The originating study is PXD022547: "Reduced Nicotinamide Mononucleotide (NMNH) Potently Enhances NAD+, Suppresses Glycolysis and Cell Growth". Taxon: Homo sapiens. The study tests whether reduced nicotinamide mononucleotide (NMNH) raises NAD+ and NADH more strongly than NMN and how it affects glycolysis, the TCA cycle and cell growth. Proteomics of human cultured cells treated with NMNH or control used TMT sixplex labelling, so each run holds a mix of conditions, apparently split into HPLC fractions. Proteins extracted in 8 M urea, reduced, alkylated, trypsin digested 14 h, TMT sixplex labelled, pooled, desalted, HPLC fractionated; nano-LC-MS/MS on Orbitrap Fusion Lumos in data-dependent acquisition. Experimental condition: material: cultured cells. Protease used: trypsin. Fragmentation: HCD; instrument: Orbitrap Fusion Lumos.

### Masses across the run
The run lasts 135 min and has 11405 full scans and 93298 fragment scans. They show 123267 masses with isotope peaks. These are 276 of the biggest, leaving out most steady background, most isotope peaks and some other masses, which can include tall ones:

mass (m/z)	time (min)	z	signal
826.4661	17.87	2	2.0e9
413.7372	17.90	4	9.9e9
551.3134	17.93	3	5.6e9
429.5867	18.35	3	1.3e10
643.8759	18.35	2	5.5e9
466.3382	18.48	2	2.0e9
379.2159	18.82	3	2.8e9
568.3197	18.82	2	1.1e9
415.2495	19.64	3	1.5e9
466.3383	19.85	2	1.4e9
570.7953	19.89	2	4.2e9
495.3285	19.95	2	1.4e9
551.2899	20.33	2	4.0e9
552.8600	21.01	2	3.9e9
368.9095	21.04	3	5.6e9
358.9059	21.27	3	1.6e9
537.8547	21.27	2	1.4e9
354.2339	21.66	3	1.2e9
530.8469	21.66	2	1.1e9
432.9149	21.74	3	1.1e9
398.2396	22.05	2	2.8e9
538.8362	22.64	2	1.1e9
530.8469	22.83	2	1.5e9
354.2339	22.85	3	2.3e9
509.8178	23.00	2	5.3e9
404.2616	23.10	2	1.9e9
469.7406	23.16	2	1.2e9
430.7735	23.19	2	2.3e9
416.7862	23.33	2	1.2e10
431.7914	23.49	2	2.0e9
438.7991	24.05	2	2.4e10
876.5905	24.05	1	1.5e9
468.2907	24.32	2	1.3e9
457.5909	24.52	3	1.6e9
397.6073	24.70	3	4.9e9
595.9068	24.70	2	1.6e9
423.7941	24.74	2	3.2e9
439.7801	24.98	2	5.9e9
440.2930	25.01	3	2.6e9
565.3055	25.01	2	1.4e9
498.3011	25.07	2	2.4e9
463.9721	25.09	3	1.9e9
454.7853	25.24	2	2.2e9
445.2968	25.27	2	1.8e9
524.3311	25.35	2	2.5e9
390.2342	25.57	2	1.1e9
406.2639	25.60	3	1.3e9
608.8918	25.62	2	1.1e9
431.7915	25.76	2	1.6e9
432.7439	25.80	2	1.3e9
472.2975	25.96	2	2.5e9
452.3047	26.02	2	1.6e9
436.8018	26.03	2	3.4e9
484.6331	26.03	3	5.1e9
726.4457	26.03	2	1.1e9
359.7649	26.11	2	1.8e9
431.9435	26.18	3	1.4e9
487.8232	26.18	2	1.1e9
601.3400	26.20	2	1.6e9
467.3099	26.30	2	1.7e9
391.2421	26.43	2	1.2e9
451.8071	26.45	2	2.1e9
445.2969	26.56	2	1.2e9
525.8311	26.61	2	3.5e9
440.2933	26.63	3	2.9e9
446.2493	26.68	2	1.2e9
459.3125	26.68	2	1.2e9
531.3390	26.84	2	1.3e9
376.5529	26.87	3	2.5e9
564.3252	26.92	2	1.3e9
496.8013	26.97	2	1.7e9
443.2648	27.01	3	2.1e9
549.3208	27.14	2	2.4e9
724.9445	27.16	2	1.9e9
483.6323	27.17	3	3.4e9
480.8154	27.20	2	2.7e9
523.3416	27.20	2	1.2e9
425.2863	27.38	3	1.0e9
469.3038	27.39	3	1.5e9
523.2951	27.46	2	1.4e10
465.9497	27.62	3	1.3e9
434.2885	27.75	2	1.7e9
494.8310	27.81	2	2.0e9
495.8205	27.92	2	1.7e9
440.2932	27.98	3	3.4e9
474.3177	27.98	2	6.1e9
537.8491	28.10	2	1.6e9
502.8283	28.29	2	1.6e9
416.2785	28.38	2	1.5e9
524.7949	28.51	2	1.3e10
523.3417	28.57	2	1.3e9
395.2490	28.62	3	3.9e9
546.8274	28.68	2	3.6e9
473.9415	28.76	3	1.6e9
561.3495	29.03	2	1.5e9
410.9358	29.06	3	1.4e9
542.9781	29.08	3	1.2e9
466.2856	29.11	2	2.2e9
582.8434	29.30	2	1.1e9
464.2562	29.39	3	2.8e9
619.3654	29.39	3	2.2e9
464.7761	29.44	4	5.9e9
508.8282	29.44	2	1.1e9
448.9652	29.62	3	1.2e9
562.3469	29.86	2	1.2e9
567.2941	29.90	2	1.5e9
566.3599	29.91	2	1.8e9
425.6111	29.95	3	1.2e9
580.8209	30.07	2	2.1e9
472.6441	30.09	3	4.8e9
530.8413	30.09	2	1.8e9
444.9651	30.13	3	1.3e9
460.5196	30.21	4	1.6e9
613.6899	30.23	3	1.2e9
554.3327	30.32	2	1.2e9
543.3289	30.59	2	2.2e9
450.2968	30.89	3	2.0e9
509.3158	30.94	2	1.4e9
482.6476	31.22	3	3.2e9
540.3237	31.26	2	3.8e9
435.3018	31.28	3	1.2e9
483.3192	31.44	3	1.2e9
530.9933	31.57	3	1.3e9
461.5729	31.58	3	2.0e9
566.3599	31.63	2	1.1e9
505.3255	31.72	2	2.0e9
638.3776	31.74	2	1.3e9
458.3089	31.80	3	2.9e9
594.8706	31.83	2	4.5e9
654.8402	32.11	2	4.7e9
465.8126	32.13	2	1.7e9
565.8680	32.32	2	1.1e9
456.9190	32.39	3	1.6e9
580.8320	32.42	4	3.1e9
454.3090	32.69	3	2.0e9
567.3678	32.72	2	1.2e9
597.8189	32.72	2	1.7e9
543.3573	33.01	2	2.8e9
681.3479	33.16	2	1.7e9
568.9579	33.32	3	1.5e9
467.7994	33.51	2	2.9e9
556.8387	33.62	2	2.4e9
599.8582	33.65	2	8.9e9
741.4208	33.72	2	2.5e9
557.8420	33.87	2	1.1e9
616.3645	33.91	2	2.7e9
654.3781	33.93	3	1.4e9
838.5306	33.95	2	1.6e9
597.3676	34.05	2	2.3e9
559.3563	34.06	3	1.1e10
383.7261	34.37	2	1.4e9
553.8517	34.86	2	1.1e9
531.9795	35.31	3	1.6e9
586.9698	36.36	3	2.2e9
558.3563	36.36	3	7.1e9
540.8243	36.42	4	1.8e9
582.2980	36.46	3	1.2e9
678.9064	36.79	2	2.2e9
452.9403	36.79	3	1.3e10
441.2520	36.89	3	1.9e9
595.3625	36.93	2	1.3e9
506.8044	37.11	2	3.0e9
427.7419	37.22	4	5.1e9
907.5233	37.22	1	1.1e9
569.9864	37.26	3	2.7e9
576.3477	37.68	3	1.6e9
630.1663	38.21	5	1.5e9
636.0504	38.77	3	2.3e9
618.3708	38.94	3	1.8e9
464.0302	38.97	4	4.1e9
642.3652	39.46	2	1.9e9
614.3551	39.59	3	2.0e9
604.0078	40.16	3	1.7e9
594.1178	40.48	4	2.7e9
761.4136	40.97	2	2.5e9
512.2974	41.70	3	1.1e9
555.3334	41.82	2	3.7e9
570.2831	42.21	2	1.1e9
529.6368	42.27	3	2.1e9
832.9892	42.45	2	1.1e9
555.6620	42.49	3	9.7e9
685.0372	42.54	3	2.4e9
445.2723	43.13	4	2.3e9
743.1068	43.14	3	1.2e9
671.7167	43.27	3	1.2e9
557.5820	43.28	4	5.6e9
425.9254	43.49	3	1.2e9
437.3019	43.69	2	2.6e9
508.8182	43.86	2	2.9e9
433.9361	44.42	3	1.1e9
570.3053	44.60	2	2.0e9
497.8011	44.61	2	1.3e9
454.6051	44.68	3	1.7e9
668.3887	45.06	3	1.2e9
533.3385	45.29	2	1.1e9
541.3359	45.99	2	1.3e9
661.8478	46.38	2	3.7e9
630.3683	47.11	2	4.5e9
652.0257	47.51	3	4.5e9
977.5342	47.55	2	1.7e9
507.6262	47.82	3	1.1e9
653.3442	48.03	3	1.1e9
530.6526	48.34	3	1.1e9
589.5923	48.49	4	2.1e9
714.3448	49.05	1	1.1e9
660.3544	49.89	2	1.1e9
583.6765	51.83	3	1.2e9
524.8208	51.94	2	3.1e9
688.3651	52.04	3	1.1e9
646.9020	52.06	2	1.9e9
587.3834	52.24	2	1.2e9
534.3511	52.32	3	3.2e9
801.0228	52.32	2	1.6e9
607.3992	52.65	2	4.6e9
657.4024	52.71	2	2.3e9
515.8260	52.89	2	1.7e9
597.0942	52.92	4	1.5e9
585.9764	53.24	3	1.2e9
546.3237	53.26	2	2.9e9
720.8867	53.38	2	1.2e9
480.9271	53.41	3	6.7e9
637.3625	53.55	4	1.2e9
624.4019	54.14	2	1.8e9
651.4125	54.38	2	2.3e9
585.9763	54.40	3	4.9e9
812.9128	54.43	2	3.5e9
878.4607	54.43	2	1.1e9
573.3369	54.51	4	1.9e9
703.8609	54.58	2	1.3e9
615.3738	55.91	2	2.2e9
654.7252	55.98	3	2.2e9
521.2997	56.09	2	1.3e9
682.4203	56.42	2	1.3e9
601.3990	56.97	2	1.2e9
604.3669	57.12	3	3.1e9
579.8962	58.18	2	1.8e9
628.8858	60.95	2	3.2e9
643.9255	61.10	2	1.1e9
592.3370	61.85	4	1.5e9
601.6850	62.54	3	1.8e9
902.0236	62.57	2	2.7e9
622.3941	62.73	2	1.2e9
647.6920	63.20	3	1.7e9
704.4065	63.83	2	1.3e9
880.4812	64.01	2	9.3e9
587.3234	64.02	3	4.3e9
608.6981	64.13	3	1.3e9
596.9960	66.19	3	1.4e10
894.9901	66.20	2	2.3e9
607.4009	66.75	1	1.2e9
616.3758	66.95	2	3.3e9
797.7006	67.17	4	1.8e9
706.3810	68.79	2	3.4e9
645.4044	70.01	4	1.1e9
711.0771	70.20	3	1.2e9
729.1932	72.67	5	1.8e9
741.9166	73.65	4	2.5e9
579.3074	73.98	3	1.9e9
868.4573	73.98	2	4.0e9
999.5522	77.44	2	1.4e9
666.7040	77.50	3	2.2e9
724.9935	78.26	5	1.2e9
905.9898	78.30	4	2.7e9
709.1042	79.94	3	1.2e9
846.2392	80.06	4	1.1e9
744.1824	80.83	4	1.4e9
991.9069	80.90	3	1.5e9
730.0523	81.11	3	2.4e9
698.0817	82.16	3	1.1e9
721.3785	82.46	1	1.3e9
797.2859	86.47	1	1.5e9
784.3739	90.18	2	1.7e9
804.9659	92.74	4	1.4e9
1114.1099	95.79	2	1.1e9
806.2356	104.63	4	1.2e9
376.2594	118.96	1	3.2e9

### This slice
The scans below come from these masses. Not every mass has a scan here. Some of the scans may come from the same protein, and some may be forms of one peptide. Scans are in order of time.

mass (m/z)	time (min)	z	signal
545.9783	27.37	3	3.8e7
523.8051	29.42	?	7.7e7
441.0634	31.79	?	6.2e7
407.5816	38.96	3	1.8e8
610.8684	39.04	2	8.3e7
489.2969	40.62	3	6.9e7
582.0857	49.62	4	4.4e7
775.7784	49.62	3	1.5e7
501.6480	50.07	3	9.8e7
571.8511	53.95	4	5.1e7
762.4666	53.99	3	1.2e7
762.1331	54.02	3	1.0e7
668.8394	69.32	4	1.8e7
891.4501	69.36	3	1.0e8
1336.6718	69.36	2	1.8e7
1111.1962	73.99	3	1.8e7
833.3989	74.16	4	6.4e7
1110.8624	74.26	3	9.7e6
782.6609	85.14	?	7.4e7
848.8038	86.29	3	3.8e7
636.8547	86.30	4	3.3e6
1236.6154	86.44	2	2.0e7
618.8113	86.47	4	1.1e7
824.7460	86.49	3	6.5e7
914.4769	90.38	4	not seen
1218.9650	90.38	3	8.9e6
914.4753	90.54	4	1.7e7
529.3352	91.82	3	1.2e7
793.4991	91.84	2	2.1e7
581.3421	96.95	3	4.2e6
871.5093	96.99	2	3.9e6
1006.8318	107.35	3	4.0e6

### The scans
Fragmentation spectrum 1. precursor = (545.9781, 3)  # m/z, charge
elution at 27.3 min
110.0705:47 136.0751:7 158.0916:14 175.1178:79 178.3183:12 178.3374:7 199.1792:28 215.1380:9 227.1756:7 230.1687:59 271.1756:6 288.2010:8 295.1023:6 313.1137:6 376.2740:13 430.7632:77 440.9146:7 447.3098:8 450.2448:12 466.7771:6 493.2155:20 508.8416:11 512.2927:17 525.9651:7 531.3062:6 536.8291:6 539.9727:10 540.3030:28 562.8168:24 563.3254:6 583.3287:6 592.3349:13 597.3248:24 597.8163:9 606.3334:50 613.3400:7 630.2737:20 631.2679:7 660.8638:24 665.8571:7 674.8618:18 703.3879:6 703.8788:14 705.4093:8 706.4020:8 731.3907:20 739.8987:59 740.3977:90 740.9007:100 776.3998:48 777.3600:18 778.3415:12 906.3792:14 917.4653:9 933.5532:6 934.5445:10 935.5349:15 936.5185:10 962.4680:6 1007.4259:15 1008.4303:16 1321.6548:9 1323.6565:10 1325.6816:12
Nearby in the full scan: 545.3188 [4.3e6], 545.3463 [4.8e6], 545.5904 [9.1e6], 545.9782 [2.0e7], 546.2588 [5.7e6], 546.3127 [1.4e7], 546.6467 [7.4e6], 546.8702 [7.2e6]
Interpreted peaks:
ion	m/z
Imm-H	110.07
Imm-Y	136.08
y1-NH3	158.09
y1	175.12
whole tag	230.17
y2-NH3	271.18
y2	288.20
b4++	430.76
y4	512.29
parent-H2O+++	539.97
parent-NH3+++	540.30
b6++	562.82
b7-H2O++	597.32
b7-NH3++	597.82
b7++	606.33
y5	613.34
b8-H2O++	665.86
b8++	674.86
y6	776.40
y8	962.47
Best match: [TMT6plex]-SK[TMT6plex]ADYTSHLR
Confidence: 0.99
Also possible: none found
Source protein: Stalled ribosome sensor GCN1 (GCN1, Q92616)

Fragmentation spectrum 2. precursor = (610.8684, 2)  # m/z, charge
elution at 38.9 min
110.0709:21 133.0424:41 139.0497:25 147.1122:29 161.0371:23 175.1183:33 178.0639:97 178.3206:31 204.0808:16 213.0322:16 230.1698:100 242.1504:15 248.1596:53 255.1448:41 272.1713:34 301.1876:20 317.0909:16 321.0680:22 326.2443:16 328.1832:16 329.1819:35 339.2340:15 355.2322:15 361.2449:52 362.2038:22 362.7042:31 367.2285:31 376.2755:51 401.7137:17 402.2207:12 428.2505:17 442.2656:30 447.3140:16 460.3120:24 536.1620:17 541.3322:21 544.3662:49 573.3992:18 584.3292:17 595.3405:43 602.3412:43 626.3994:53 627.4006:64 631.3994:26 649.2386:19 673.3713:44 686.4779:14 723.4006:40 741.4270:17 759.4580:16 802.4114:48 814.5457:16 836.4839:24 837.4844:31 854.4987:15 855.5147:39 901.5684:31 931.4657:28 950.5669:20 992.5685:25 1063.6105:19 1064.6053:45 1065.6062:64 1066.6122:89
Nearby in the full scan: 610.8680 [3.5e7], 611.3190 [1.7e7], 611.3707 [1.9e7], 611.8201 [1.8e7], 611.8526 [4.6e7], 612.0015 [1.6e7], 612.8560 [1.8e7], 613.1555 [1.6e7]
Interpreted peaks:
ion	m/z
Imm-H	110.07
y1	175.12
whole tag	230.17
y2-NH3	255.14
y2	272.17
a1	339.23
int(QII)	355.23
b4++	362.20
y6-NH3++	362.70
b1	367.23
b3	595.34
y5	626.40
b4	723.40
y6	741.43
b5	836.48
y7-NH3	837.48
Best match: [TMT6plex]-HLDQIIPR
Confidence: 0.99
Also possible: none found
Source protein: Stalled ribosome sensor GCN1 (GCN1, Q92616)

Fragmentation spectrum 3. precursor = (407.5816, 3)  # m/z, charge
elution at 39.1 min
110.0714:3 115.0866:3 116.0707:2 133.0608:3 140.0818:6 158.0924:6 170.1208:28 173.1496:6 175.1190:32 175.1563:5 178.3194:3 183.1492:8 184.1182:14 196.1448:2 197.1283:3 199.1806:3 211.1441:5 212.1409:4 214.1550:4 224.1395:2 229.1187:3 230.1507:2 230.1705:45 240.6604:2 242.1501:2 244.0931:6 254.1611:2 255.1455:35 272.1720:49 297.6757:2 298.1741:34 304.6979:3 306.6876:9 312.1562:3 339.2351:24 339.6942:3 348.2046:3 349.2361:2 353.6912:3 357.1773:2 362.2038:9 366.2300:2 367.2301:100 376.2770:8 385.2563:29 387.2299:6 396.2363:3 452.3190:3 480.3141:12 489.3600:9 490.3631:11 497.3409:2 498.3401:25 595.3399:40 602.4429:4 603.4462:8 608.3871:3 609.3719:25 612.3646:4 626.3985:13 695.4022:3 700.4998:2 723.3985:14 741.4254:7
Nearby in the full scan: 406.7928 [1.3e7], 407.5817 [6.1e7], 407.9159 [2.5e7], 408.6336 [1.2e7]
Same neutral mass as scan 2, at another charge and at about the same time. Recurring here: scan 2's b1, b3, b4, b4++, y1, y2, y5 and y6.
Interpreted peaks:
ion	m/z
Imm-H	110.07
y1-NH3	158.09
y1	175.12
int(IP-CO)	183.15
b1++	184.12
int(IP)	211.14
int(QI-CO)	214.16
int(LD)	229.12
whole tag	230.17
b2++	240.66
int(QI)	242.15
int(DQ)	244.09
y2-H2O	254.16
y2-NH3	255.15
y2	272.17
b3++	298.17
a1	339.24
b4-NH3++	353.69
int(LDQ)	357.18
b4++	362.20
b1	367.23
y3	385.26
a2	452.32
b2	480.31
y4	498.34
b3	595.34
y5-NH3	609.37
y5	626.40
a4	695.40
b4	723.40
y6	741.43
Best match: [TMT6plex]-HLDQIIPR
Confidence: 0.99
Also possible: none found
Source protein: Stalled ribosome sensor GCN1 (GCN1, Q92616)

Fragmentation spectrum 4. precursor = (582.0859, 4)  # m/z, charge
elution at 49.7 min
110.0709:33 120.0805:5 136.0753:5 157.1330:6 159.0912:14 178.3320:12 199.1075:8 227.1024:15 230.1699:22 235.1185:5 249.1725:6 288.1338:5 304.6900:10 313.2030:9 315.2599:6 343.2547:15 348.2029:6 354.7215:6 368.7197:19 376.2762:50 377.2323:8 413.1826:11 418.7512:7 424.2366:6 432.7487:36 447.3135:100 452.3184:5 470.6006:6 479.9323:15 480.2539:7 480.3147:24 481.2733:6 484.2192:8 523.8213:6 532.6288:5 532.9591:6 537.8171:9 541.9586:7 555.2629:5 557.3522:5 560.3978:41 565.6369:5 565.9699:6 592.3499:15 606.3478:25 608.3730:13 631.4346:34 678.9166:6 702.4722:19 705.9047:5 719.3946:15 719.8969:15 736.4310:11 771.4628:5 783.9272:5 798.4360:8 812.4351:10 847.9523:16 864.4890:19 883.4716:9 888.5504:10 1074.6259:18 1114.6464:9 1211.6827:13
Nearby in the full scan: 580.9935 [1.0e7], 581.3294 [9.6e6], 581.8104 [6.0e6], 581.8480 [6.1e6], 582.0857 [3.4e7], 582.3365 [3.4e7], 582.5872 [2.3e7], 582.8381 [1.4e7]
Interpreted peaks:
ion	m/z
Imm-H	110.07
Imm-W	159.09
int(PE-CO)	199.11
int(PE)	227.10
whole tag	230.17
int(HP)	235.12
b3++	304.69
a1	315.26
b1	343.25
int(PLH)	348.20
b4++	368.72
y1	376.28
int(PEW)	413.18
b5-NH3++	424.24
b5++	432.75
y2	447.31
a2	452.32
b10+++	479.93
b2	480.31
b6++	481.27
int(PEWA)	484.22
b7++	537.82
b11+++	541.96
y3	560.40
b12+++	565.64
b12+++ M+1	565.97
b8++	606.35
b3	608.37
y4	631.43
y5	702.47
b10++	719.39
b10++ M+1	719.90
b4	736.43
b11++	812.44
b12++	847.95
b5	864.49
b13++	883.47
y6	888.55
b7	1074.63
y8	1114.65
b8	1211.68
Best match: [TMT6plex]-LHQQQPLHPEWAALAK[TMT6plex]
Confidence: 0.99
Also possible: none found
Source protein: Methylmalonyl-CoA mutase, mitochondrial (MMUT, P22033)

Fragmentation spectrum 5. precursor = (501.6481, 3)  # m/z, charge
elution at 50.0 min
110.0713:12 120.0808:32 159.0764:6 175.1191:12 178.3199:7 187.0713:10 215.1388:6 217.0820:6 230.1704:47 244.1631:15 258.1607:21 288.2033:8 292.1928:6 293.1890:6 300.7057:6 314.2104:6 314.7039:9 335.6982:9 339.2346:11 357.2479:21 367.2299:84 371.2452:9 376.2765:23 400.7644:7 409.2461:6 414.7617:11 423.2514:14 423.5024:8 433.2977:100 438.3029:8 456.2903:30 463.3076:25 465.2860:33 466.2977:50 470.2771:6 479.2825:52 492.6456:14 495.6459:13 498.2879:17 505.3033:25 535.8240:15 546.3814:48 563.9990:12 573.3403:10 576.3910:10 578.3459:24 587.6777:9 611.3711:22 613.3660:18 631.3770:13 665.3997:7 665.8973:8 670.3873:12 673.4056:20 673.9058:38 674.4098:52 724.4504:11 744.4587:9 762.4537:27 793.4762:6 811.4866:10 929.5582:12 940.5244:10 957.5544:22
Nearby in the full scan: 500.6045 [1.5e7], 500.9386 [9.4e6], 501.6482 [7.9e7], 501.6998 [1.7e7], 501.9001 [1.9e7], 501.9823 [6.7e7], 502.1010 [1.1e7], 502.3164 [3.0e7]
Interpreted peaks:
ion	m/z
whole tag	230.17
b2++	258.16
int(ILS)	314.21
b3++	314.70
b4++	371.25
y1	376.28
b5++	414.76
y2	433.30
b6-H2O++	470.28
b6++	479.28
parent-H2O+++	495.65
b2-NH3	498.29
b7++	535.82
y3	546.38
b3-NH3	611.37
b4-NH3	724.45
y5	762.45
b5-NH3	811.49
a6	929.56
b6-NH3	940.52
b6	957.55
Best match: [TMT6plex]-REILSELGK[TMT6plex]
Confidence: 0.99
Also possible: none found
Source protein: Stalled ribosome sensor GCN1 (GCN1, Q92616)

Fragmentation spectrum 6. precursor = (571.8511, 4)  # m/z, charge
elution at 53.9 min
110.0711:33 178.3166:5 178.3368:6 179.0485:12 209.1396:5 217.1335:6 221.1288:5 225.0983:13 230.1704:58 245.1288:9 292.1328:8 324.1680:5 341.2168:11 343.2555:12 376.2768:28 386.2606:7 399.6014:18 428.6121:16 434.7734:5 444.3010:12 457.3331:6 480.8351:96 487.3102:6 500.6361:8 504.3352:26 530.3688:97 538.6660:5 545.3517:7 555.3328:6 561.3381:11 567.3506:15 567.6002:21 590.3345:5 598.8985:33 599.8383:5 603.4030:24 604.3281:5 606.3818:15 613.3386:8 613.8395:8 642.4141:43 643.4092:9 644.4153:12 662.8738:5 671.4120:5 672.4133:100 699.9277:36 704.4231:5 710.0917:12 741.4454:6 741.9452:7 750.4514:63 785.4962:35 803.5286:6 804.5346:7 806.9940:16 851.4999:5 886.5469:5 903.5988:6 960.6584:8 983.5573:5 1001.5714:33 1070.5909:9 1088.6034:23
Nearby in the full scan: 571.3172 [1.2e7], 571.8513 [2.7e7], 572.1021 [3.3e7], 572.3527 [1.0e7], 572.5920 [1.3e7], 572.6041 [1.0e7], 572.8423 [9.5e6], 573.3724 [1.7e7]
Interpreted peaks:
ion	m/z
Imm-H	110.07
int(SH)	225.10
whole tag	230.17
int(SHV)	324.17
b1	343.26
y1	376.28
y6+++	399.60
y7+++	428.61
b2	444.30
int(VK[TMT6plex])	457.33
y4++	480.84
y2-NH3	487.31
y9+++	500.64
y2	504.34
y5++	530.37
a3	545.35
b3-H2O	555.33
b11+++	561.34
parent-H2O++++	567.35
parent-NH3++++	567.60
y6++	598.90
y3	603.40
b9-H2O++	604.33
b9++	613.34
b9++ M+1	613.84
y7++	642.41
a4	644.42
b10++	662.87
b4	672.41
y8++	699.93
y9-H2O++	741.45
y9-NH3++	741.95
y9++	750.45
b5	785.50
y10++	806.99
b6	886.55
y4	960.66
b7-H2O	983.56
b7	1001.57
b8-H2O	1070.59
b8	1088.60
Best match: [TMT6plex]-LTEVLTDSHVK[TMT6plex]VQK[TMT6plex]
Confidence: 0.99
Also possible: none found
Source protein: Stalled ribosome sensor GCN1 (GCN1, Q92616)

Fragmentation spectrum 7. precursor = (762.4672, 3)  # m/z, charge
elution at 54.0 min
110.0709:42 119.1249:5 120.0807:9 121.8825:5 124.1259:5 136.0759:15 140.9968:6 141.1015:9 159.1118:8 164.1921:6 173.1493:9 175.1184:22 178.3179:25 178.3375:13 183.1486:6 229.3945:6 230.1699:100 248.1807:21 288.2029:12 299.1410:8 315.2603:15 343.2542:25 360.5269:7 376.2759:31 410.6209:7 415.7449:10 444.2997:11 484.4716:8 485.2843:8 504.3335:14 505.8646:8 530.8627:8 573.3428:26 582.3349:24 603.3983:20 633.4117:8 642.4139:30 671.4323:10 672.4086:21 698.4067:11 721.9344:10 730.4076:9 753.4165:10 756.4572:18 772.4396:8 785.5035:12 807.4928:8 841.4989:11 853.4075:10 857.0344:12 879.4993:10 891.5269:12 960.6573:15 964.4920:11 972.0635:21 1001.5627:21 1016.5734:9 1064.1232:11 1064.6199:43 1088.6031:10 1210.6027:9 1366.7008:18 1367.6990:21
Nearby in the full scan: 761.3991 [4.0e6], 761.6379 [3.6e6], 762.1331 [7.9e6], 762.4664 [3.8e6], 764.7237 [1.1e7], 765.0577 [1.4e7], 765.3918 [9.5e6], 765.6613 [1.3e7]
Interpreted peaks:
ion	m/z
Imm-H	110.07
whole tag	230.17
a1	315.26
b1	343.25
y1	376.28
b2	444.30
y2	504.33
b3	573.34
y3	603.40
y7-H2O++	633.41
y7++	642.41
b4	672.41
parent-NH3+++	756.46
b5	785.50
b11++	841.50
y4	960.66
b7	1001.56
b8	1088.60
Best match: [TMT6plex]-LTEVLTDSHVK[TMT6plex]VQK[TMT6plex] picked at isotope +1
Confidence: 0.99
Also possible: none found
Source protein: Stalled ribosome sensor GCN1 (GCN1, Q92616)

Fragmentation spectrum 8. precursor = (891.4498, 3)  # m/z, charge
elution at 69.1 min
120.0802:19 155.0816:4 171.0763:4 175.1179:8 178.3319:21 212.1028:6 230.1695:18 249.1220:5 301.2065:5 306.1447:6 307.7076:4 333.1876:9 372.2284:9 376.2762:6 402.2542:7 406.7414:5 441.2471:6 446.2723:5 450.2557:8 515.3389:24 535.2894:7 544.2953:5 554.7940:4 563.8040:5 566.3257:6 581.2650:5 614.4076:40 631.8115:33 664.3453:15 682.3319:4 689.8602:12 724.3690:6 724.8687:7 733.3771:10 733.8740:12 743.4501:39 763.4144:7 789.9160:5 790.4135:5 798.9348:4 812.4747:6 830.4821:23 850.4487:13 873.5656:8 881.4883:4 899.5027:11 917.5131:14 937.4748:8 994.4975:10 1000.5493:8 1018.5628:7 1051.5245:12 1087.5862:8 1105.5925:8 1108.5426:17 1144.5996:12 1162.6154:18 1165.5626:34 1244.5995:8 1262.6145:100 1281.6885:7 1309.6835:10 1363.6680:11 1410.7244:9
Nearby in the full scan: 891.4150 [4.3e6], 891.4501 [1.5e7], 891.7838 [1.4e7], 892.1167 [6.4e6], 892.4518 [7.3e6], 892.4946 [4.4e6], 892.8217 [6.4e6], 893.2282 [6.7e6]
Interpreted peaks:
ion	m/z
Imm-F	120.08
int(PG)	155.08
y1	175.12
int(PGG)	212.10
whole tag	230.17
int(FT)	249.12
b1	301.21
int(GFT)	306.14
y3	333.19
b2	402.25
y4	446.27
b3	515.34
b4	614.41
y14++	631.81
y6	664.35
y15++	682.33
b5	743.45
y7	763.41
b6-H2O	812.47
b6	830.48
y8	850.45
b7-H2O	899.50
b7	917.51
y9	937.47
y10	994.50
b8-H2O	1000.55
b8	1018.56
y11	1051.52
b9-H2O	1087.59
b9	1105.59
y12	1108.54
b10-H2O	1144.60
b10	1162.62
y13	1165.56
y14-H2O	1244.60
y14	1262.61
a11	1281.69
b11	1309.68
y15	1363.67
b12	1410.72
Best match: [TMT6plex]-ATLVESSTSGFTPGGGGSSVSMIASR
Confidence: 0.99
Also possible: none found
Source protein: Nuclear autoantigenic sperm protein (NASP, P49321)

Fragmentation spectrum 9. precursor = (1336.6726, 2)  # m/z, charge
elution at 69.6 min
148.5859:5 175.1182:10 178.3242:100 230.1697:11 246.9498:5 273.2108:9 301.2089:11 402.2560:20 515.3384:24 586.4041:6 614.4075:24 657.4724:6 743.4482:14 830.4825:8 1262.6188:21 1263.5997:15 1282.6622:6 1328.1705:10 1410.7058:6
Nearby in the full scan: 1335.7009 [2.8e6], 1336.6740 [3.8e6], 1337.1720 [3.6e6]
Same neutral mass as scan 8, at another charge and at about the same time. The peaks in common include scan 8's b1, b2, b3, b4, b5, b6, y1 and y14.
Interpreted peaks:
ion	m/z
y1	175.12
whole tag	230.17
a1	273.21
b1	301.21
b2	402.26
b3	515.34
b4	614.41
b5	743.45
b6	830.48
y14	1262.62
parent-NH3++	1328.17
Best match: [TMT6plex]-ATLVESSTSGFTPGGGGSSVSMIASR
Confidence: 0.90
Also possible: none found
Source protein: Nuclear autoantigenic sperm protein (NASP, P49321)

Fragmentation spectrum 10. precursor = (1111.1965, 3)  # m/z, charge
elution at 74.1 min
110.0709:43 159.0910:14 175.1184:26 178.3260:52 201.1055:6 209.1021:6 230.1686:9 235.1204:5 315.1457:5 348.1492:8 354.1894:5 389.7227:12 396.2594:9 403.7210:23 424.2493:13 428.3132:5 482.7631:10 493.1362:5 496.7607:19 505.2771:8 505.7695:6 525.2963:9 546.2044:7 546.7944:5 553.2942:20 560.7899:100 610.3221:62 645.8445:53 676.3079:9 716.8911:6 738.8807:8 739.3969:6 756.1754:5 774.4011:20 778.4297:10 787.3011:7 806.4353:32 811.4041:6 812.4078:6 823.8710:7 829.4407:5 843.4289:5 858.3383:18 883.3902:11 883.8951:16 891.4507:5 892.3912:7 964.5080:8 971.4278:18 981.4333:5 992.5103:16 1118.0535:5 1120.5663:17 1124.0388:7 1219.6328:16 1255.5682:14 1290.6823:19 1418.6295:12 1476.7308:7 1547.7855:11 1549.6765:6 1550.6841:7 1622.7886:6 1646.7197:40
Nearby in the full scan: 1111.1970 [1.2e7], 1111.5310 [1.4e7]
Interpreted peaks:
ion	m/z
Imm-H	110.07
Imm-W	159.09
y1	175.12
int(AH)	209.10
whole tag	230.17
int(HP)	235.12
int(WQ)	315.15
b5++	354.19
a2	396.26
b6++	403.72
b2	424.25
b7++	496.76
a3	525.30
b3	553.29
b8++	560.79
b4	610.32
b10++	645.84
int(PMYGNI)	676.31
b11++	738.88
b12++	774.40
y6	787.30
b6	806.44
y14++	823.87
y7	858.34
y15-H2O++	883.39
y15-NH3++	883.90
b14++	891.45
y15++	892.39
y8	971.43
b7	992.51
b8	1120.57
b18++	1124.04
b9	1219.63
y11	1255.57
b10	1290.68
y12	1418.63
b12	1547.79
y13	1549.68
y13 M+1	1550.68
y14	1646.72
Best match: [TMT6plex]-GHEGPVWQVAWAHPMYGNILASC[Carbamidomethyl]SYDR picked at isotope +1
Confidence: 0.99
Also possible: none found
Source protein: Protein SEC13 homolog (SEC13, P55735)

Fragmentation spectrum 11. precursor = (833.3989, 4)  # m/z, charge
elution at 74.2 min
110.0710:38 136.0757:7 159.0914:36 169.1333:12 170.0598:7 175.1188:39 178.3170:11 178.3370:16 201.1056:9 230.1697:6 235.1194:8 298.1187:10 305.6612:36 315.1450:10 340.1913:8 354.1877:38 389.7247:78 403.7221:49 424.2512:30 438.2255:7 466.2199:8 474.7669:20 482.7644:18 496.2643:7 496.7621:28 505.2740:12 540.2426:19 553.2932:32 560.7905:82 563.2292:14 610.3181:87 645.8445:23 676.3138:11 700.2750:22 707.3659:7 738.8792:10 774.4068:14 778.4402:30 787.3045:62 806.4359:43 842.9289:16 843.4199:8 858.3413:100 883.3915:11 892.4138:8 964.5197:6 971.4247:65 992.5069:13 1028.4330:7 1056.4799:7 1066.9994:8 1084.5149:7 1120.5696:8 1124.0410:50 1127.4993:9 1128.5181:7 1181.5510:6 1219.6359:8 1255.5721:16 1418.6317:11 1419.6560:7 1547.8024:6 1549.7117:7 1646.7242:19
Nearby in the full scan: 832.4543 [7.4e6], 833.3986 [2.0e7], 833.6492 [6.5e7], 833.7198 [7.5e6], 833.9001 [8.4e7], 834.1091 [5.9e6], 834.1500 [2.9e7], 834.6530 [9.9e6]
Interpreted peaks:
ion	m/z
Imm-H	110.07
Imm-Y	136.08
Imm-W	159.09
y1	175.12
whole tag	230.17
int(HP)	235.12
b4++	305.66
int(WQ)	315.15
b5++	354.19
b6++	403.72
b2	424.25
int(AWAH)	466.22
b7++	496.76
y4	540.24
b3	553.29
b8++	560.79
int(PMYGN)	563.23
b4	610.32
b10++	645.84
int(PMYGNI)	676.31
y5	700.28
b5	707.37
b11++	738.88
b12++	774.41
a6	778.44
y6	787.30
b6	806.44
b13++	842.93
y7	858.34
y15-H2O++	883.39
a7	964.52
y8	971.42
b7	992.51
y18++	1056.48
y9	1084.51
b8	1120.57
b18++	1124.04
b9	1219.64
y11	1255.57
y12	1418.63
b12	1547.80
y14	1646.72
Best match: [TMT6plex]-GHEGPVWQVAWAHPMYGNILASC[Carbamidomethyl]SYDR
Confidence: 0.99
Also possible: none found
Source protein: Protein SEC13 homolog (SEC13, P55735)

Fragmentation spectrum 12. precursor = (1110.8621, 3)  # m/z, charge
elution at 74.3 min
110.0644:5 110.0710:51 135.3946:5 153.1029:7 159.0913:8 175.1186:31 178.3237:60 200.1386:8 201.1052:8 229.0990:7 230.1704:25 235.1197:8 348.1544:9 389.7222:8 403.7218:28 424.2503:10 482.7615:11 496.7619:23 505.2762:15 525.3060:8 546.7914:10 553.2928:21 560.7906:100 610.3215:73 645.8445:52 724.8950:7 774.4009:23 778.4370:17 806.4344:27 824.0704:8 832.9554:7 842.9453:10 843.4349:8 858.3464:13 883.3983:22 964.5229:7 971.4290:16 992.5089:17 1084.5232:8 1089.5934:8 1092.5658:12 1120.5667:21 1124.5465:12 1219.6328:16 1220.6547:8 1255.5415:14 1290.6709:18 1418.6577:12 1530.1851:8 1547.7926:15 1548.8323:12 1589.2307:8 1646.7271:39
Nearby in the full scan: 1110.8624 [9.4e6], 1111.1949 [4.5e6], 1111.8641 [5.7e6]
The same neutral mass as scan 11, in a different charge state and at about the same time. The peaks in common include scan 11's b12, b12++, y1, y7, y8, y9, y12 and y14.
Interpreted peaks:
ion	m/z
Imm-H	110.07
Imm-W	159.09
y1	175.12
int(PM-CO)	201.11
int(PM)	229.10
whole tag	230.17
int(HP)	235.12
b6++	403.72
b2	424.25
b7++	496.76
a3	525.31
b3	553.29
b8++	560.79
b4	610.32
b10++	645.84
b12++	774.40
a6	778.44
b6	806.43
y7	858.35
y15-H2O++	883.40
a7	964.52
y8	971.43
b7	992.51
y9	1084.52
b8	1120.57
b9	1219.63
b10	1290.67
y12	1418.66
b12	1547.79
y14	1646.73
Best match: [TMT6plex]-GHEGPVWQVAWAHPMYGNILASC[Carbamidomethyl]SYDR
Confidence: 0.99
Also possible: none found
Source protein: Protein SEC13 homolog (SEC13, P55735)

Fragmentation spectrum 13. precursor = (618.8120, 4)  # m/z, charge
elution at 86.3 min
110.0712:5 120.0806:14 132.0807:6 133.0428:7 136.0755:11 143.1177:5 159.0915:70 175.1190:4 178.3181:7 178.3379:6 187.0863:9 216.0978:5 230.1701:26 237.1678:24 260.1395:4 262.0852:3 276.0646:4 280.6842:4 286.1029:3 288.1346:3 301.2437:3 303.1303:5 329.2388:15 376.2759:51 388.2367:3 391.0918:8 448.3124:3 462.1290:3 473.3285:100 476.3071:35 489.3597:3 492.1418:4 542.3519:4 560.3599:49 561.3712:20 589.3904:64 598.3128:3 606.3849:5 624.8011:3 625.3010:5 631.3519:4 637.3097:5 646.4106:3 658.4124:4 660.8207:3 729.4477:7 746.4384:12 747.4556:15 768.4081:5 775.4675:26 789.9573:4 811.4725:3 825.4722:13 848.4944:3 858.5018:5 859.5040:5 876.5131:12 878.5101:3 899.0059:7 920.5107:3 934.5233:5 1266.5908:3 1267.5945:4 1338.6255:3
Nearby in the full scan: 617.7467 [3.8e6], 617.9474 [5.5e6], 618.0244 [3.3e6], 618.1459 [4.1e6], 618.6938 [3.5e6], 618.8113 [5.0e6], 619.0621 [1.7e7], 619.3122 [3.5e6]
Interpreted peaks:
ion	m/z
Imm-F	120.08
Imm-C(cam)	133.04
Imm-W	159.09
int(NT)	216.10
whole tag	230.17
y2++	237.17
int(WT-CO)	260.14
int(TC[Carbamidomethyl])	262.09
int(C[Carbamidomethyl]D)	276.06
y3++	280.68
int(WT)	288.13
a1	301.24
int(SNT)	303.13
b1	329.24
y1	376.28
int(C[Carbamidomethyl]DD)	391.09
a2	448.31
int(C[Carbamidomethyl]DDA)	462.13
y2	473.33
b2	476.31
int(TC[Carbamidomethyl]DD)	492.14
y3-H2O	542.35
y3	560.36
b3	589.39
y4	746.44
b4	775.47
b5-H2O	858.50
b5-H2O M+1	859.50
b5	876.51
b8	1266.59
b8 M+1	1267.59
Best match: [TMT6plex]-VFIWTC[Carbamidomethyl]DDASSNTWSPK[TMT6plex]
Confidence: 0.99
Also possible: none found
Source protein: Protein SEC13 homolog (SEC13, P55735)

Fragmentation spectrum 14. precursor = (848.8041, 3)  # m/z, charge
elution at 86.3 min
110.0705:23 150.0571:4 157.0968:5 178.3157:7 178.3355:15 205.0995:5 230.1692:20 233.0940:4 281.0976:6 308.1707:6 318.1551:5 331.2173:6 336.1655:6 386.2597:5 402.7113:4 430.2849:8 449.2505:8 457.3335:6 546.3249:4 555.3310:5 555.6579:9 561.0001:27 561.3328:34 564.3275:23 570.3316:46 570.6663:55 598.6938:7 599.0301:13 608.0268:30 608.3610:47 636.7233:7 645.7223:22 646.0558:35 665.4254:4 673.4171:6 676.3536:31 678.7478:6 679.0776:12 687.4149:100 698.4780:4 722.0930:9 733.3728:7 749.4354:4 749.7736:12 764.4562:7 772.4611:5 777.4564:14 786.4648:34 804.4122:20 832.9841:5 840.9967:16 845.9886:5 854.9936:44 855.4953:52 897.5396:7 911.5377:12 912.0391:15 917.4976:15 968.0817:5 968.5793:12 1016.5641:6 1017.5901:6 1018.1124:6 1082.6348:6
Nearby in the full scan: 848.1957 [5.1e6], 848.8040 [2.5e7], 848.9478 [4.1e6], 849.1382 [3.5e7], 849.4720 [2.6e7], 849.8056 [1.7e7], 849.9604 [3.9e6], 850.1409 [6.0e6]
Interpreted peaks:
ion	m/z
Imm-H	110.07
y1	150.06
whole tag	230.17
y2	281.10
int(PTH-H2O)	318.16
b1	331.22
int(PTH)	336.17
b2	430.28
int(PTHI)	449.25
b3	561.33
b4	676.35
b9++	687.41
b5	733.37
b11-H2O++	777.46
b11++	786.46
b6	804.41
b12-H2O++	845.99
b12++	854.99
b12++ M+1	855.50
b13++	911.54
b13++ M+1	912.04
b7	917.50
b14++	968.08
b8	1016.56
Best match: [TMT6plex]-TVMN[Deamidated]GALVK[TMT6plex]PTHIIVETMM
Confidence: 0.99
Also possible: none found
Source protein: Sodium- and chloride-dependent taurine transporter (SLC6A6, P31641)

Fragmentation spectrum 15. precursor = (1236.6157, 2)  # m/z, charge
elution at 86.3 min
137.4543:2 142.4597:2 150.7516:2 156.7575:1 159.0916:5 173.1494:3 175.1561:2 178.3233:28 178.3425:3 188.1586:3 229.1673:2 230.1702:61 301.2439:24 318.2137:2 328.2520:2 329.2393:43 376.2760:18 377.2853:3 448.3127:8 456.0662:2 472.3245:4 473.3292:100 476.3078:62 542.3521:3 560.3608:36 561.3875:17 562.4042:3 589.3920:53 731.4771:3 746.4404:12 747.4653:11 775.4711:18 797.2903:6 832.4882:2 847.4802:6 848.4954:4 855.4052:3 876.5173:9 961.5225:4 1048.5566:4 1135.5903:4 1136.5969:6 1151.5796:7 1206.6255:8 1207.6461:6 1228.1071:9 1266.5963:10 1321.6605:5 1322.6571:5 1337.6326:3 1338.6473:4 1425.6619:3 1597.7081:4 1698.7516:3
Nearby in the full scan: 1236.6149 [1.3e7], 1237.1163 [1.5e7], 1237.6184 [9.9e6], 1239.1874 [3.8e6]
Same neutral mass as scan 13, at another charge and at about the same time. The peaks in common include that scan's b3, b4, b5, b8, y1, y2, y3 and y4.
Interpreted peaks:
ion	m/z
Imm-W	159.09
whole tag	230.17
a1	301.24
b1	329.24
y1	376.28
a2	448.31
y2	473.33
b2	476.31
y3-H2O	542.35
y3	560.36
b3	589.39
y4	746.44
b4	775.47
y5	847.48
b5	876.52
y6	961.52
y7	1048.56
y8	1135.59
b7	1151.58
y9	1206.63
parent-NH3++	1228.11
b8	1266.60
y10	1321.66
y10 M+1	1322.66
b9	1337.63
b9 M+1	1338.65
Best match: [TMT6plex]-VFIWTC[Carbamidomethyl]DDASSNTWSPK[TMT6plex]
Confidence: 0.99
Also possible: none found
Source protein: Protein SEC13 homolog (SEC13, P55735)

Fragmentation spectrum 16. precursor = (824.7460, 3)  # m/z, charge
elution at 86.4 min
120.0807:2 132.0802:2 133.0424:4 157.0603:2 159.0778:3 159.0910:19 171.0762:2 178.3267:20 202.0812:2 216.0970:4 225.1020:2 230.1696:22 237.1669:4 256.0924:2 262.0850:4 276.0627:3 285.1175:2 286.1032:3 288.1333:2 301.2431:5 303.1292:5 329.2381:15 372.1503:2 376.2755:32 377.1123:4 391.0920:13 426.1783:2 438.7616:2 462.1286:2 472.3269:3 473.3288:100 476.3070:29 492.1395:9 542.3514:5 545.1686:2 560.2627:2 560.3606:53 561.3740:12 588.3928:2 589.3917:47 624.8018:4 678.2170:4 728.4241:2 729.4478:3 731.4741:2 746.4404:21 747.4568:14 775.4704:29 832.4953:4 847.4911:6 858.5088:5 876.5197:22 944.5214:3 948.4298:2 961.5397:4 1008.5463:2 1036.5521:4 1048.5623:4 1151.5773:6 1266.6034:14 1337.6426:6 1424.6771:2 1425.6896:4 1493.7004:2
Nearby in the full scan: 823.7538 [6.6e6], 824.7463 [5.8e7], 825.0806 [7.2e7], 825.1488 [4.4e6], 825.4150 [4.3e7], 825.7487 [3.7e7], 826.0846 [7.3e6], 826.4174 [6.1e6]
The same neutral mass as scan 15, at another charge and at about the same time. Recurring here: that scan's b9, y1, y2, y3, y4, y5, y6 and y7.
Interpreted peaks:
ion	m/z
Imm-F	120.08
Imm-C(cam)	133.04
int(AS)	159.08
Imm-W	159.09
int(SN)	202.08
int(NT)	216.10
whole tag	230.17
y2++	237.17
int(TC[Carbamidomethyl])	262.09
int(C[Carbamidomethyl]D)	276.06
int(SNT-H2O)	285.12
int(WT)	288.13
a1	301.24
int(SNT)	303.13
b1	329.24
y1	376.28
int(TC[Carbamidomethyl]D)	377.11
int(C[Carbamidomethyl]DD)	391.09
int(C[Carbamidomethyl]DDA)	462.13
y2	473.33
b2	476.31
int(TC[Carbamidomethyl]DD)	492.14
y3-H2O	542.35
y3	560.36
b3	589.39
y4-H2O	728.42
y4	746.44
b4	775.47
y5	847.49
b5-H2O	858.51
b5	876.52
y6	961.54
b6	1036.55
y7	1048.56
b7	1151.58
b8	1266.60
b9	1337.64
b10	1424.68
b11-H2O	1493.70
Best match: [TMT6plex]-VFIWTC[Carbamidomethyl]DDASSNTWSPK[TMT6plex]
Confidence: 0.99
Also possible: none found
Source protein: Protein SEC13 homolog (SEC13, P55735)

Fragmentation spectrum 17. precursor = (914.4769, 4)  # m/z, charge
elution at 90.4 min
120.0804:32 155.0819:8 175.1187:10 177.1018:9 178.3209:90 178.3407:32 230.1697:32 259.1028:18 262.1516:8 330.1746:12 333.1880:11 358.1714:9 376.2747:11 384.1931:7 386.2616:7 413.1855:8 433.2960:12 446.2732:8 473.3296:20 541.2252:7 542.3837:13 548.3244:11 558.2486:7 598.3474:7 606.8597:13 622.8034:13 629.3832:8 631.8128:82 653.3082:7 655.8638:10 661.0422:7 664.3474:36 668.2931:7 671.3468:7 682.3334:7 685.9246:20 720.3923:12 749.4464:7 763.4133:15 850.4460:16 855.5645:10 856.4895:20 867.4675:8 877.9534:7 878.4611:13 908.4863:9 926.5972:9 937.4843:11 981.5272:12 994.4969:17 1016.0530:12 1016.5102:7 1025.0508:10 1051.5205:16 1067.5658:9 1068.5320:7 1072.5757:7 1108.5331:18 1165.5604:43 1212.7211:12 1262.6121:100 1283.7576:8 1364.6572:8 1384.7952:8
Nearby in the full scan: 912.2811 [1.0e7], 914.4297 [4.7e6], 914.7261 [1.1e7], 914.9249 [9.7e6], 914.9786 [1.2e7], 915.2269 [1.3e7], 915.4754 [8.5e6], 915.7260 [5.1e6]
Against scan 9, the neutral mass is about 982.55 Da heavier. Shared peaks include that scan's y1 and y14. Moved by the same mass: that scan's b1 to 1283.76 (b11 here), b2 to 1384.80 (b12 here).
Interpreted peaks:
ion	m/z
Imm-F	120.08
int(PG)	155.08
y1	175.12
whole tag	230.17
b3	259.10
y2	262.15
a4	330.17
y3	333.19
b4	358.17
y4	446.27
b6-NH3	541.23
int(ALK[TMT6plex])	542.38
b6	558.25
b10-NH3++	598.35
b10++	606.86
y14-H2O++	622.80
y14++	631.81
y6	664.35
b7	671.35
y15++	682.33
b13++	749.45
y7	763.41
y8	850.45
y34++++	878.46
y9	937.48
y10	994.50
y11	1051.52
y12	1108.53
y13	1165.56
b10	1212.72
y14	1262.61
b11	1283.76
b12	1384.80
Best match: SGNVAELALK[TMT6plex]ATLVESSTSGFTPGGGGSSVSMIASR
Confidence: 0.99
Also possible: none found
Source protein: Nuclear autoantigenic sperm protein (NASP, P49321)

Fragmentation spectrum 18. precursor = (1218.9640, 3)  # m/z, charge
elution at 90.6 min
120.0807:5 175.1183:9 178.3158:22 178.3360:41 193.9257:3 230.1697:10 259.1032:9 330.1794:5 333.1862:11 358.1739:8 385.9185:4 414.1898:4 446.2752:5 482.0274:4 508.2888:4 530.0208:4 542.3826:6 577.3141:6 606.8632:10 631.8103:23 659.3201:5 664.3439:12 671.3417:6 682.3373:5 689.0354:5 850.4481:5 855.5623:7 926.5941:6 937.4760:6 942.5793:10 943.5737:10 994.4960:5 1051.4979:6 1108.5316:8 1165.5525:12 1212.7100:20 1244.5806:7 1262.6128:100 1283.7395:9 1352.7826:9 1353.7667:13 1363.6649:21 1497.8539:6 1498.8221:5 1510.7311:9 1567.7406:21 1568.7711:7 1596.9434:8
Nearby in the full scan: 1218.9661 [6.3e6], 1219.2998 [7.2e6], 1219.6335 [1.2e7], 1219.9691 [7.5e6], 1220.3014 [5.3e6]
Same neutral mass as scan 17, in a different charge state and at about the same time. The peaks in common include scan 17's y8, y9, y10, y12, y13, y14, y14++ and y15++.
Interpreted peaks:
ion	m/z
Imm-F	120.08
y1	175.12
whole tag	230.17
b3	259.10
a4	330.18
y3	333.19
b4	358.17
y4	446.28
int(ALK[TMT6plex])	542.38
y5	577.31
b10++	606.86
y14++	631.81
y6	664.34
b7	671.34
y15++	682.34
y8	850.45
y9	937.48
y10	994.50
y12	1108.53
y13	1165.55
b10	1212.71
y14-H2O	1244.58
y14	1262.61
b11	1283.74
y15	1363.66
b13	1497.85
y16	1510.73
y17	1567.74
b14	1596.94
Best match: SGNVAELALK[TMT6plex]ATLVESSTSGFTPGGGGSSVSMIASR
Confidence: 0.99
Also possible: none found
Source protein: Nuclear autoantigenic sperm protein (NASP, P49321)

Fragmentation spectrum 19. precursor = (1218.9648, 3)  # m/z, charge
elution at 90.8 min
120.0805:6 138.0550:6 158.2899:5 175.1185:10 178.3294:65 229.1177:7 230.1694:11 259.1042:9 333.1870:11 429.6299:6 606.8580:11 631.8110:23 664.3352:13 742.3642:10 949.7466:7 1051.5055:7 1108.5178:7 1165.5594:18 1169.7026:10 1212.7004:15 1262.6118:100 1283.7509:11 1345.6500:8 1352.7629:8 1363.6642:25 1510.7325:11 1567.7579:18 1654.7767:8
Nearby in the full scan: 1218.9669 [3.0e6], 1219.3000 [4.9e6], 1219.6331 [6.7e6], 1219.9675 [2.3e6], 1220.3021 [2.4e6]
Same precursor as scan 18 and at about the same time. Shared peaks include scan 18's y3, y6, y13, y14, y14++, y15, y16 and y17.
Interpreted peaks:
ion	m/z
Imm-F	120.08
y1	175.12
int(VE)	229.12
whole tag	230.17
b3	259.10
y3	333.19
b10++	606.86
y14++	631.81
y6	664.34
b8	742.36
y11	1051.51
y13	1165.56
b10	1212.70
y14	1262.61
b11	1283.75
y15-H2O	1345.65
y15	1363.66
y16	1510.73
y17	1567.76
y18	1654.78
Best match: SGNVAELALK[TMT6plex]ATLVESSTSGFTPGGGGSSVSMIASR
Confidence: 0.90
Also possible: none found
Source protein: Nuclear autoantigenic sperm protein (NASP, P49321)

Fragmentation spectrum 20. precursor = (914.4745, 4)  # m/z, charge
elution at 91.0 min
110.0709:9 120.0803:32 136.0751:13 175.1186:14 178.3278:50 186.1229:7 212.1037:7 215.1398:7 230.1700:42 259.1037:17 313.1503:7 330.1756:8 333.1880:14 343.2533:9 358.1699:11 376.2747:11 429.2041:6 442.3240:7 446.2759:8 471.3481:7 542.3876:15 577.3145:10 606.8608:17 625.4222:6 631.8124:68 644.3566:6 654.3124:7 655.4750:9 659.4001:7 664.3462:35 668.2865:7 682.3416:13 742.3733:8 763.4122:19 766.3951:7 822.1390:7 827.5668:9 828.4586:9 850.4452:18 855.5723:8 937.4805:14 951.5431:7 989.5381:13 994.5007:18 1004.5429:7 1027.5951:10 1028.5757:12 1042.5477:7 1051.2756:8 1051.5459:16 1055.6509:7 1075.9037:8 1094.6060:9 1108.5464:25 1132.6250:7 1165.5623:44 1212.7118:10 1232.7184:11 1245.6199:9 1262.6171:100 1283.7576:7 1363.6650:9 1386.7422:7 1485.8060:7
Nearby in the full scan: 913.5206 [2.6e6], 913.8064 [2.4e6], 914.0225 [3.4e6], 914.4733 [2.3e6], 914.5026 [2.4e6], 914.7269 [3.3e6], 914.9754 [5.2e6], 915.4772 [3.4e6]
The same neutral mass as scan 18, in a different charge state and at about the same time. Recurring here: that scan's y9, y10, y12, y13, y14, y14++, y15 and y15++.
Interpreted peaks:
ion	m/z
Imm-F	120.08
y1	175.12
int(PGG)	212.10
int(TL)	215.14
whole tag	230.17
b3	259.10
int(TPGG)	313.15
a4	330.18
y3	333.19
b4	358.17
b5	429.20
y4	446.28
int(LK[TMT6plex])	471.35
int(ALK[TMT6plex])	542.39
y5	577.31
b10++	606.86
y14++	631.81
b7-NH3	654.31
int(LALK[TMT6plex])	655.48
y6	664.35
y15++	682.34
b8	742.37
y7	763.41
y8	850.45
y9	937.48
y10	994.50
y12	1108.55
y13	1165.56
b10	1212.71
y14	1262.62
b11	1283.76
y15	1363.67
Best match: SGNVAELALK[TMT6plex]ATLVESSTSGFTPGGGGSSVSMIASR
Confidence: 0.99
Also possible: none found
Source protein: Nuclear autoantigenic sperm protein (NASP, P49321)

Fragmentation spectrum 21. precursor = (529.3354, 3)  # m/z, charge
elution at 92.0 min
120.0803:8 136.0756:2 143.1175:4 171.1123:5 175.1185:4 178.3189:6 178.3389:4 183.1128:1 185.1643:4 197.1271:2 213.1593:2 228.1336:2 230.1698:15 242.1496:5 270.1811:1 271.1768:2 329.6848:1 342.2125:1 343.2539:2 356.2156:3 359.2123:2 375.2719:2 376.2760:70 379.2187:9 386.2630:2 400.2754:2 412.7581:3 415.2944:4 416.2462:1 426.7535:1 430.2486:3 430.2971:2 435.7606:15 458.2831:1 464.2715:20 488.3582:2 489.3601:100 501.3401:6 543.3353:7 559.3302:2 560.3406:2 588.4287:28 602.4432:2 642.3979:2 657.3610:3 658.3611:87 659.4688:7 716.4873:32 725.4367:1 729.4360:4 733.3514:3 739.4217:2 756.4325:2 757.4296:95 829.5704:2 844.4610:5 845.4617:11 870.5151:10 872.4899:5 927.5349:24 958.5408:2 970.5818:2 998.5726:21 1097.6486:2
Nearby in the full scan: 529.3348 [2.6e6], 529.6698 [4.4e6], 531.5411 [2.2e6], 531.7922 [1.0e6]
Interpreted peaks:
ion	m/z
int(LG-CO)	143.12
int(LG)	171.11
int(VL-CO)	185.16
int(VL)	213.16
int(GAV)	228.13
whole tag	230.17
int(LGA)	242.15
int(VLG)	270.18
b1	359.21
y1	376.28
b2	430.25
y2	489.36
b3	543.34
y3	588.43
b4	658.36
y4	659.47
y5	716.49
a5	729.44
b5-H2O	739.42
b5	757.43
y6	829.57
b6	870.52
b7	927.53
a8	970.58
b8	998.57
b9	1097.65
Best match: [TMT6plex]-EALDVLGAVLK[TMT6plex]
Confidence: 0.99
Also possible: none found
Source protein: Small ribosomal subunit protein mS27 (MRPS27, Q92552)

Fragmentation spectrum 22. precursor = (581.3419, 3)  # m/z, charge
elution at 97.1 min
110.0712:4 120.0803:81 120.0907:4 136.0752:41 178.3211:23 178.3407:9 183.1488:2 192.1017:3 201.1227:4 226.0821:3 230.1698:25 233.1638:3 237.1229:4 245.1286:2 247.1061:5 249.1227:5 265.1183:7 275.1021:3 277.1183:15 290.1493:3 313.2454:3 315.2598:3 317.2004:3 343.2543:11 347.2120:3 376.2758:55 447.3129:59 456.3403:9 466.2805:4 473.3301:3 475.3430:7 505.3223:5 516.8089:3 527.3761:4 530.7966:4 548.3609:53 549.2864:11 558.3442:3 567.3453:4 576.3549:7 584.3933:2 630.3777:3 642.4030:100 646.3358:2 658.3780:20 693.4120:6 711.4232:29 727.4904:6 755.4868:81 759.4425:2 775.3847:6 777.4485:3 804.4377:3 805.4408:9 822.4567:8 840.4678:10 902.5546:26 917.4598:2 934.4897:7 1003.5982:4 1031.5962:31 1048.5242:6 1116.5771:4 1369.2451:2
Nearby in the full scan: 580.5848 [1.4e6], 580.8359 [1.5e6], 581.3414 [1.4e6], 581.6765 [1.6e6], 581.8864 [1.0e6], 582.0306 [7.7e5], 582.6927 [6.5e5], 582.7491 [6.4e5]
Interpreted peaks:
ion	m/z
Imm-F	120.08
Imm-Y	136.08
whole tag	230.17
int(YT-CO)	237.12
int(YT-H2O)	247.11
int(FE-CO)	249.12
int(YT)	265.12
int(FE)	277.12
a1	315.26
b1	343.25
y4-H2O++	347.21
y1	376.28
y2	447.31
b2	456.34
b3	527.38
y3	548.36
b4	642.40
y4-H2O	693.41
y4	711.42
a5	727.49
b5	755.49
y5-H2O	822.46
y5	840.47
b6	902.55
a7	1003.60
b7	1031.60
Best match: [TMT6plex]-IIADIFEYTAK[TMT6plex]
Confidence: 0.99
Also possible: none found
Source protein: Methylmalonyl-CoA mutase, mitochondrial (MMUT, P22033)

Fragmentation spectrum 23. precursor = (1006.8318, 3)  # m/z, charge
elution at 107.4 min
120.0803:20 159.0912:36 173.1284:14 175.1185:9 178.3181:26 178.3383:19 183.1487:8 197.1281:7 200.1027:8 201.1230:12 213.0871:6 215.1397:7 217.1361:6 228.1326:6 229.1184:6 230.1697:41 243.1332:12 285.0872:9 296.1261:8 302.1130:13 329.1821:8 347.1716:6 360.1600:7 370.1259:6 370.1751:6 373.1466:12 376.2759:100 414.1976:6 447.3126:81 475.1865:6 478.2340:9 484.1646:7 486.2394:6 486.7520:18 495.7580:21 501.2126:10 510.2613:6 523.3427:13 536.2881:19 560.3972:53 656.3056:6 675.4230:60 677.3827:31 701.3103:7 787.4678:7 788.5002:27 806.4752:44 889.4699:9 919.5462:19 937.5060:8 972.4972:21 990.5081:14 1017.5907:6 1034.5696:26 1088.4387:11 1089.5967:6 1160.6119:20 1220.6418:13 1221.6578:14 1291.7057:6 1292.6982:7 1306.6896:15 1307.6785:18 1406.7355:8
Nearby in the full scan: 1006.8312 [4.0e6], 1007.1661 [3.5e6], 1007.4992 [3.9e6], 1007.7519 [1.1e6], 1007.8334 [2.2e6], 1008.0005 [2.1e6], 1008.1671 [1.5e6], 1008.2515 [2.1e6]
Interpreted peaks:
ion	m/z
Imm-W	159.09
a2	173.13
b2	201.12
int(EI-CO)	215.14
int(NL)	228.13
int(LD)	229.12
whole tag	230.17
int(EI)	243.13
int(WD)	302.11
b3	329.18
int(DML)	360.16
y1	376.28
int(EIGN)	414.20
y2	447.31
int(DMLD)	475.19
y3	560.40
y4	675.42
b6	701.31
y5	788.50
y6	919.55
y7	1034.57
b9	1088.44
Best match: SLQENEEEEIGNLELAWDMLDLAK[TMT6plex]
Confidence: 0.99
Also possible: none found
Source protein: Nuclear autoantigenic sperm protein (NASP, P49321)

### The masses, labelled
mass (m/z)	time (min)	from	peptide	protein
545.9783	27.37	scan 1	[TMT6plex]-SK[TMT6plex]ADYTSHLR	GCN1
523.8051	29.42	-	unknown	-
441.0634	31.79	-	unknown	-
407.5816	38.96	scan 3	[TMT6plex]-HLDQIIPR	GCN1
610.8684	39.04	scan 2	[TMT6plex]-HLDQIIPR	GCN1
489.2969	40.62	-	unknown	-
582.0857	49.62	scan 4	[TMT6plex]-LHQQQPLHPEWAALAK[TMT6plex]	MMUT
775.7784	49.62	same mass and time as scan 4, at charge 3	[TMT6plex]-LHQQQPLHPEWAALAK[TMT6plex]	MMUT
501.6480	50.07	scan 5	[TMT6plex]-REILSELGK[TMT6plex]	GCN1
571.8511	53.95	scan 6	[TMT6plex]-LTEVLTDSHVK[TMT6plex]VQK[TMT6plex]	GCN1
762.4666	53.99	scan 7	[TMT6plex]-LTEVLTDSHVK[TMT6plex]VQK[TMT6plex] picked at isotope +1	GCN1
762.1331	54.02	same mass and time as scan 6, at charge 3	[TMT6plex]-LTEVLTDSHVK[TMT6plex]VQK[TMT6plex]	GCN1
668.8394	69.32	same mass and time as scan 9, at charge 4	[TMT6plex]-ATLVESSTSGFTPGGGGSSVSMIASR	NASP
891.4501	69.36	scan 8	[TMT6plex]-ATLVESSTSGFTPGGGGSSVSMIASR	NASP
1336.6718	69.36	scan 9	[TMT6plex]-ATLVESSTSGFTPGGGGSSVSMIASR	NASP
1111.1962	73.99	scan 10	[TMT6plex]-GHEGPVWQVAWAHPMYGNILASC[Carbamidomethyl]SYDR picked at isotope +1	SEC13
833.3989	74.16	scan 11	[TMT6plex]-GHEGPVWQVAWAHPMYGNILASC[Carbamidomethyl]SYDR	SEC13
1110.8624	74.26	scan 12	[TMT6plex]-GHEGPVWQVAWAHPMYGNILASC[Carbamidomethyl]SYDR	SEC13
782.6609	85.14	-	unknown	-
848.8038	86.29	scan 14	[TMT6plex]-TVMN[Deamidated]GALVK[TMT6plex]PTHIIVETMM	SLC6A6
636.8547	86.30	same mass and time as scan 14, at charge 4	[TMT6plex]-TVMN[Deamidated]GALVK[TMT6plex]PTHIIVETMM	SLC6A6
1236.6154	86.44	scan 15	[TMT6plex]-VFIWTC[Carbamidomethyl]DDASSNTWSPK[TMT6plex]	SEC13
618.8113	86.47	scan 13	[TMT6plex]-VFIWTC[Carbamidomethyl]DDASSNTWSPK[TMT6plex]	SEC13
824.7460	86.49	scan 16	[TMT6plex]-VFIWTC[Carbamidomethyl]DDASSNTWSPK[TMT6plex]	SEC13
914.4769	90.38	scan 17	SGNVAELALK[TMT6plex]ATLVESSTSGFTPGGGGSSVSMIASR	NASP
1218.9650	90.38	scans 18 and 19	SGNVAELALK[TMT6plex]ATLVESSTSGFTPGGGGSSVSMIASR	NASP
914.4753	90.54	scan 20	SGNVAELALK[TMT6plex]ATLVESSTSGFTPGGGGSSVSMIASR	NASP
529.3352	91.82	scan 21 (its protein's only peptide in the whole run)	[TMT6plex]-EALDVLGAVLK[TMT6plex]	MRPS27 (rests on one peptide)
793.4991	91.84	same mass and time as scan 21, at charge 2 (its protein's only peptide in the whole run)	[TMT6plex]-EALDVLGAVLK[TMT6plex]	MRPS27 (rests on one peptide)
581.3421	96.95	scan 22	[TMT6plex]-IIADIFEYTAK[TMT6plex]	MMUT
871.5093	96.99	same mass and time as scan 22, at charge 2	[TMT6plex]-IIADIFEYTAK[TMT6plex]	MMUT
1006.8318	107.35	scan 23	SLQENEEEEIGNLELAWDMLDLAK[TMT6plex]	NASP

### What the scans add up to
- Scans 1, 2, 3, 5, 6 and 7: 4 peptides of Stalled ribosome sensor GCN1 (GCN1, Q92616). These scans cover residues 27-35, 705-712, 1543-1556 and 2182-2191 of its 2671 residues.
- Scans 4 and 22: 2 peptides of Methylmalonyl-CoA mutase, mitochondrial (MMUT, P22033). These scans cover residues 33-48 and 241-251 of its 750 residues.
- Scans 8, 9, 17, 18, 19, 20 and 23: 3 peptides of Nuclear autoantigenic sperm protein (NASP, P49321). These scans cover residues 503-526 and 662-697 of its 788 residues.
- Scans 10, 11, 12, 13, 15 and 16: 2 peptides of Protein SEC13 homolog (SEC13, P55735). These scans cover residues 55-81 and 240-256 of its 322 residues.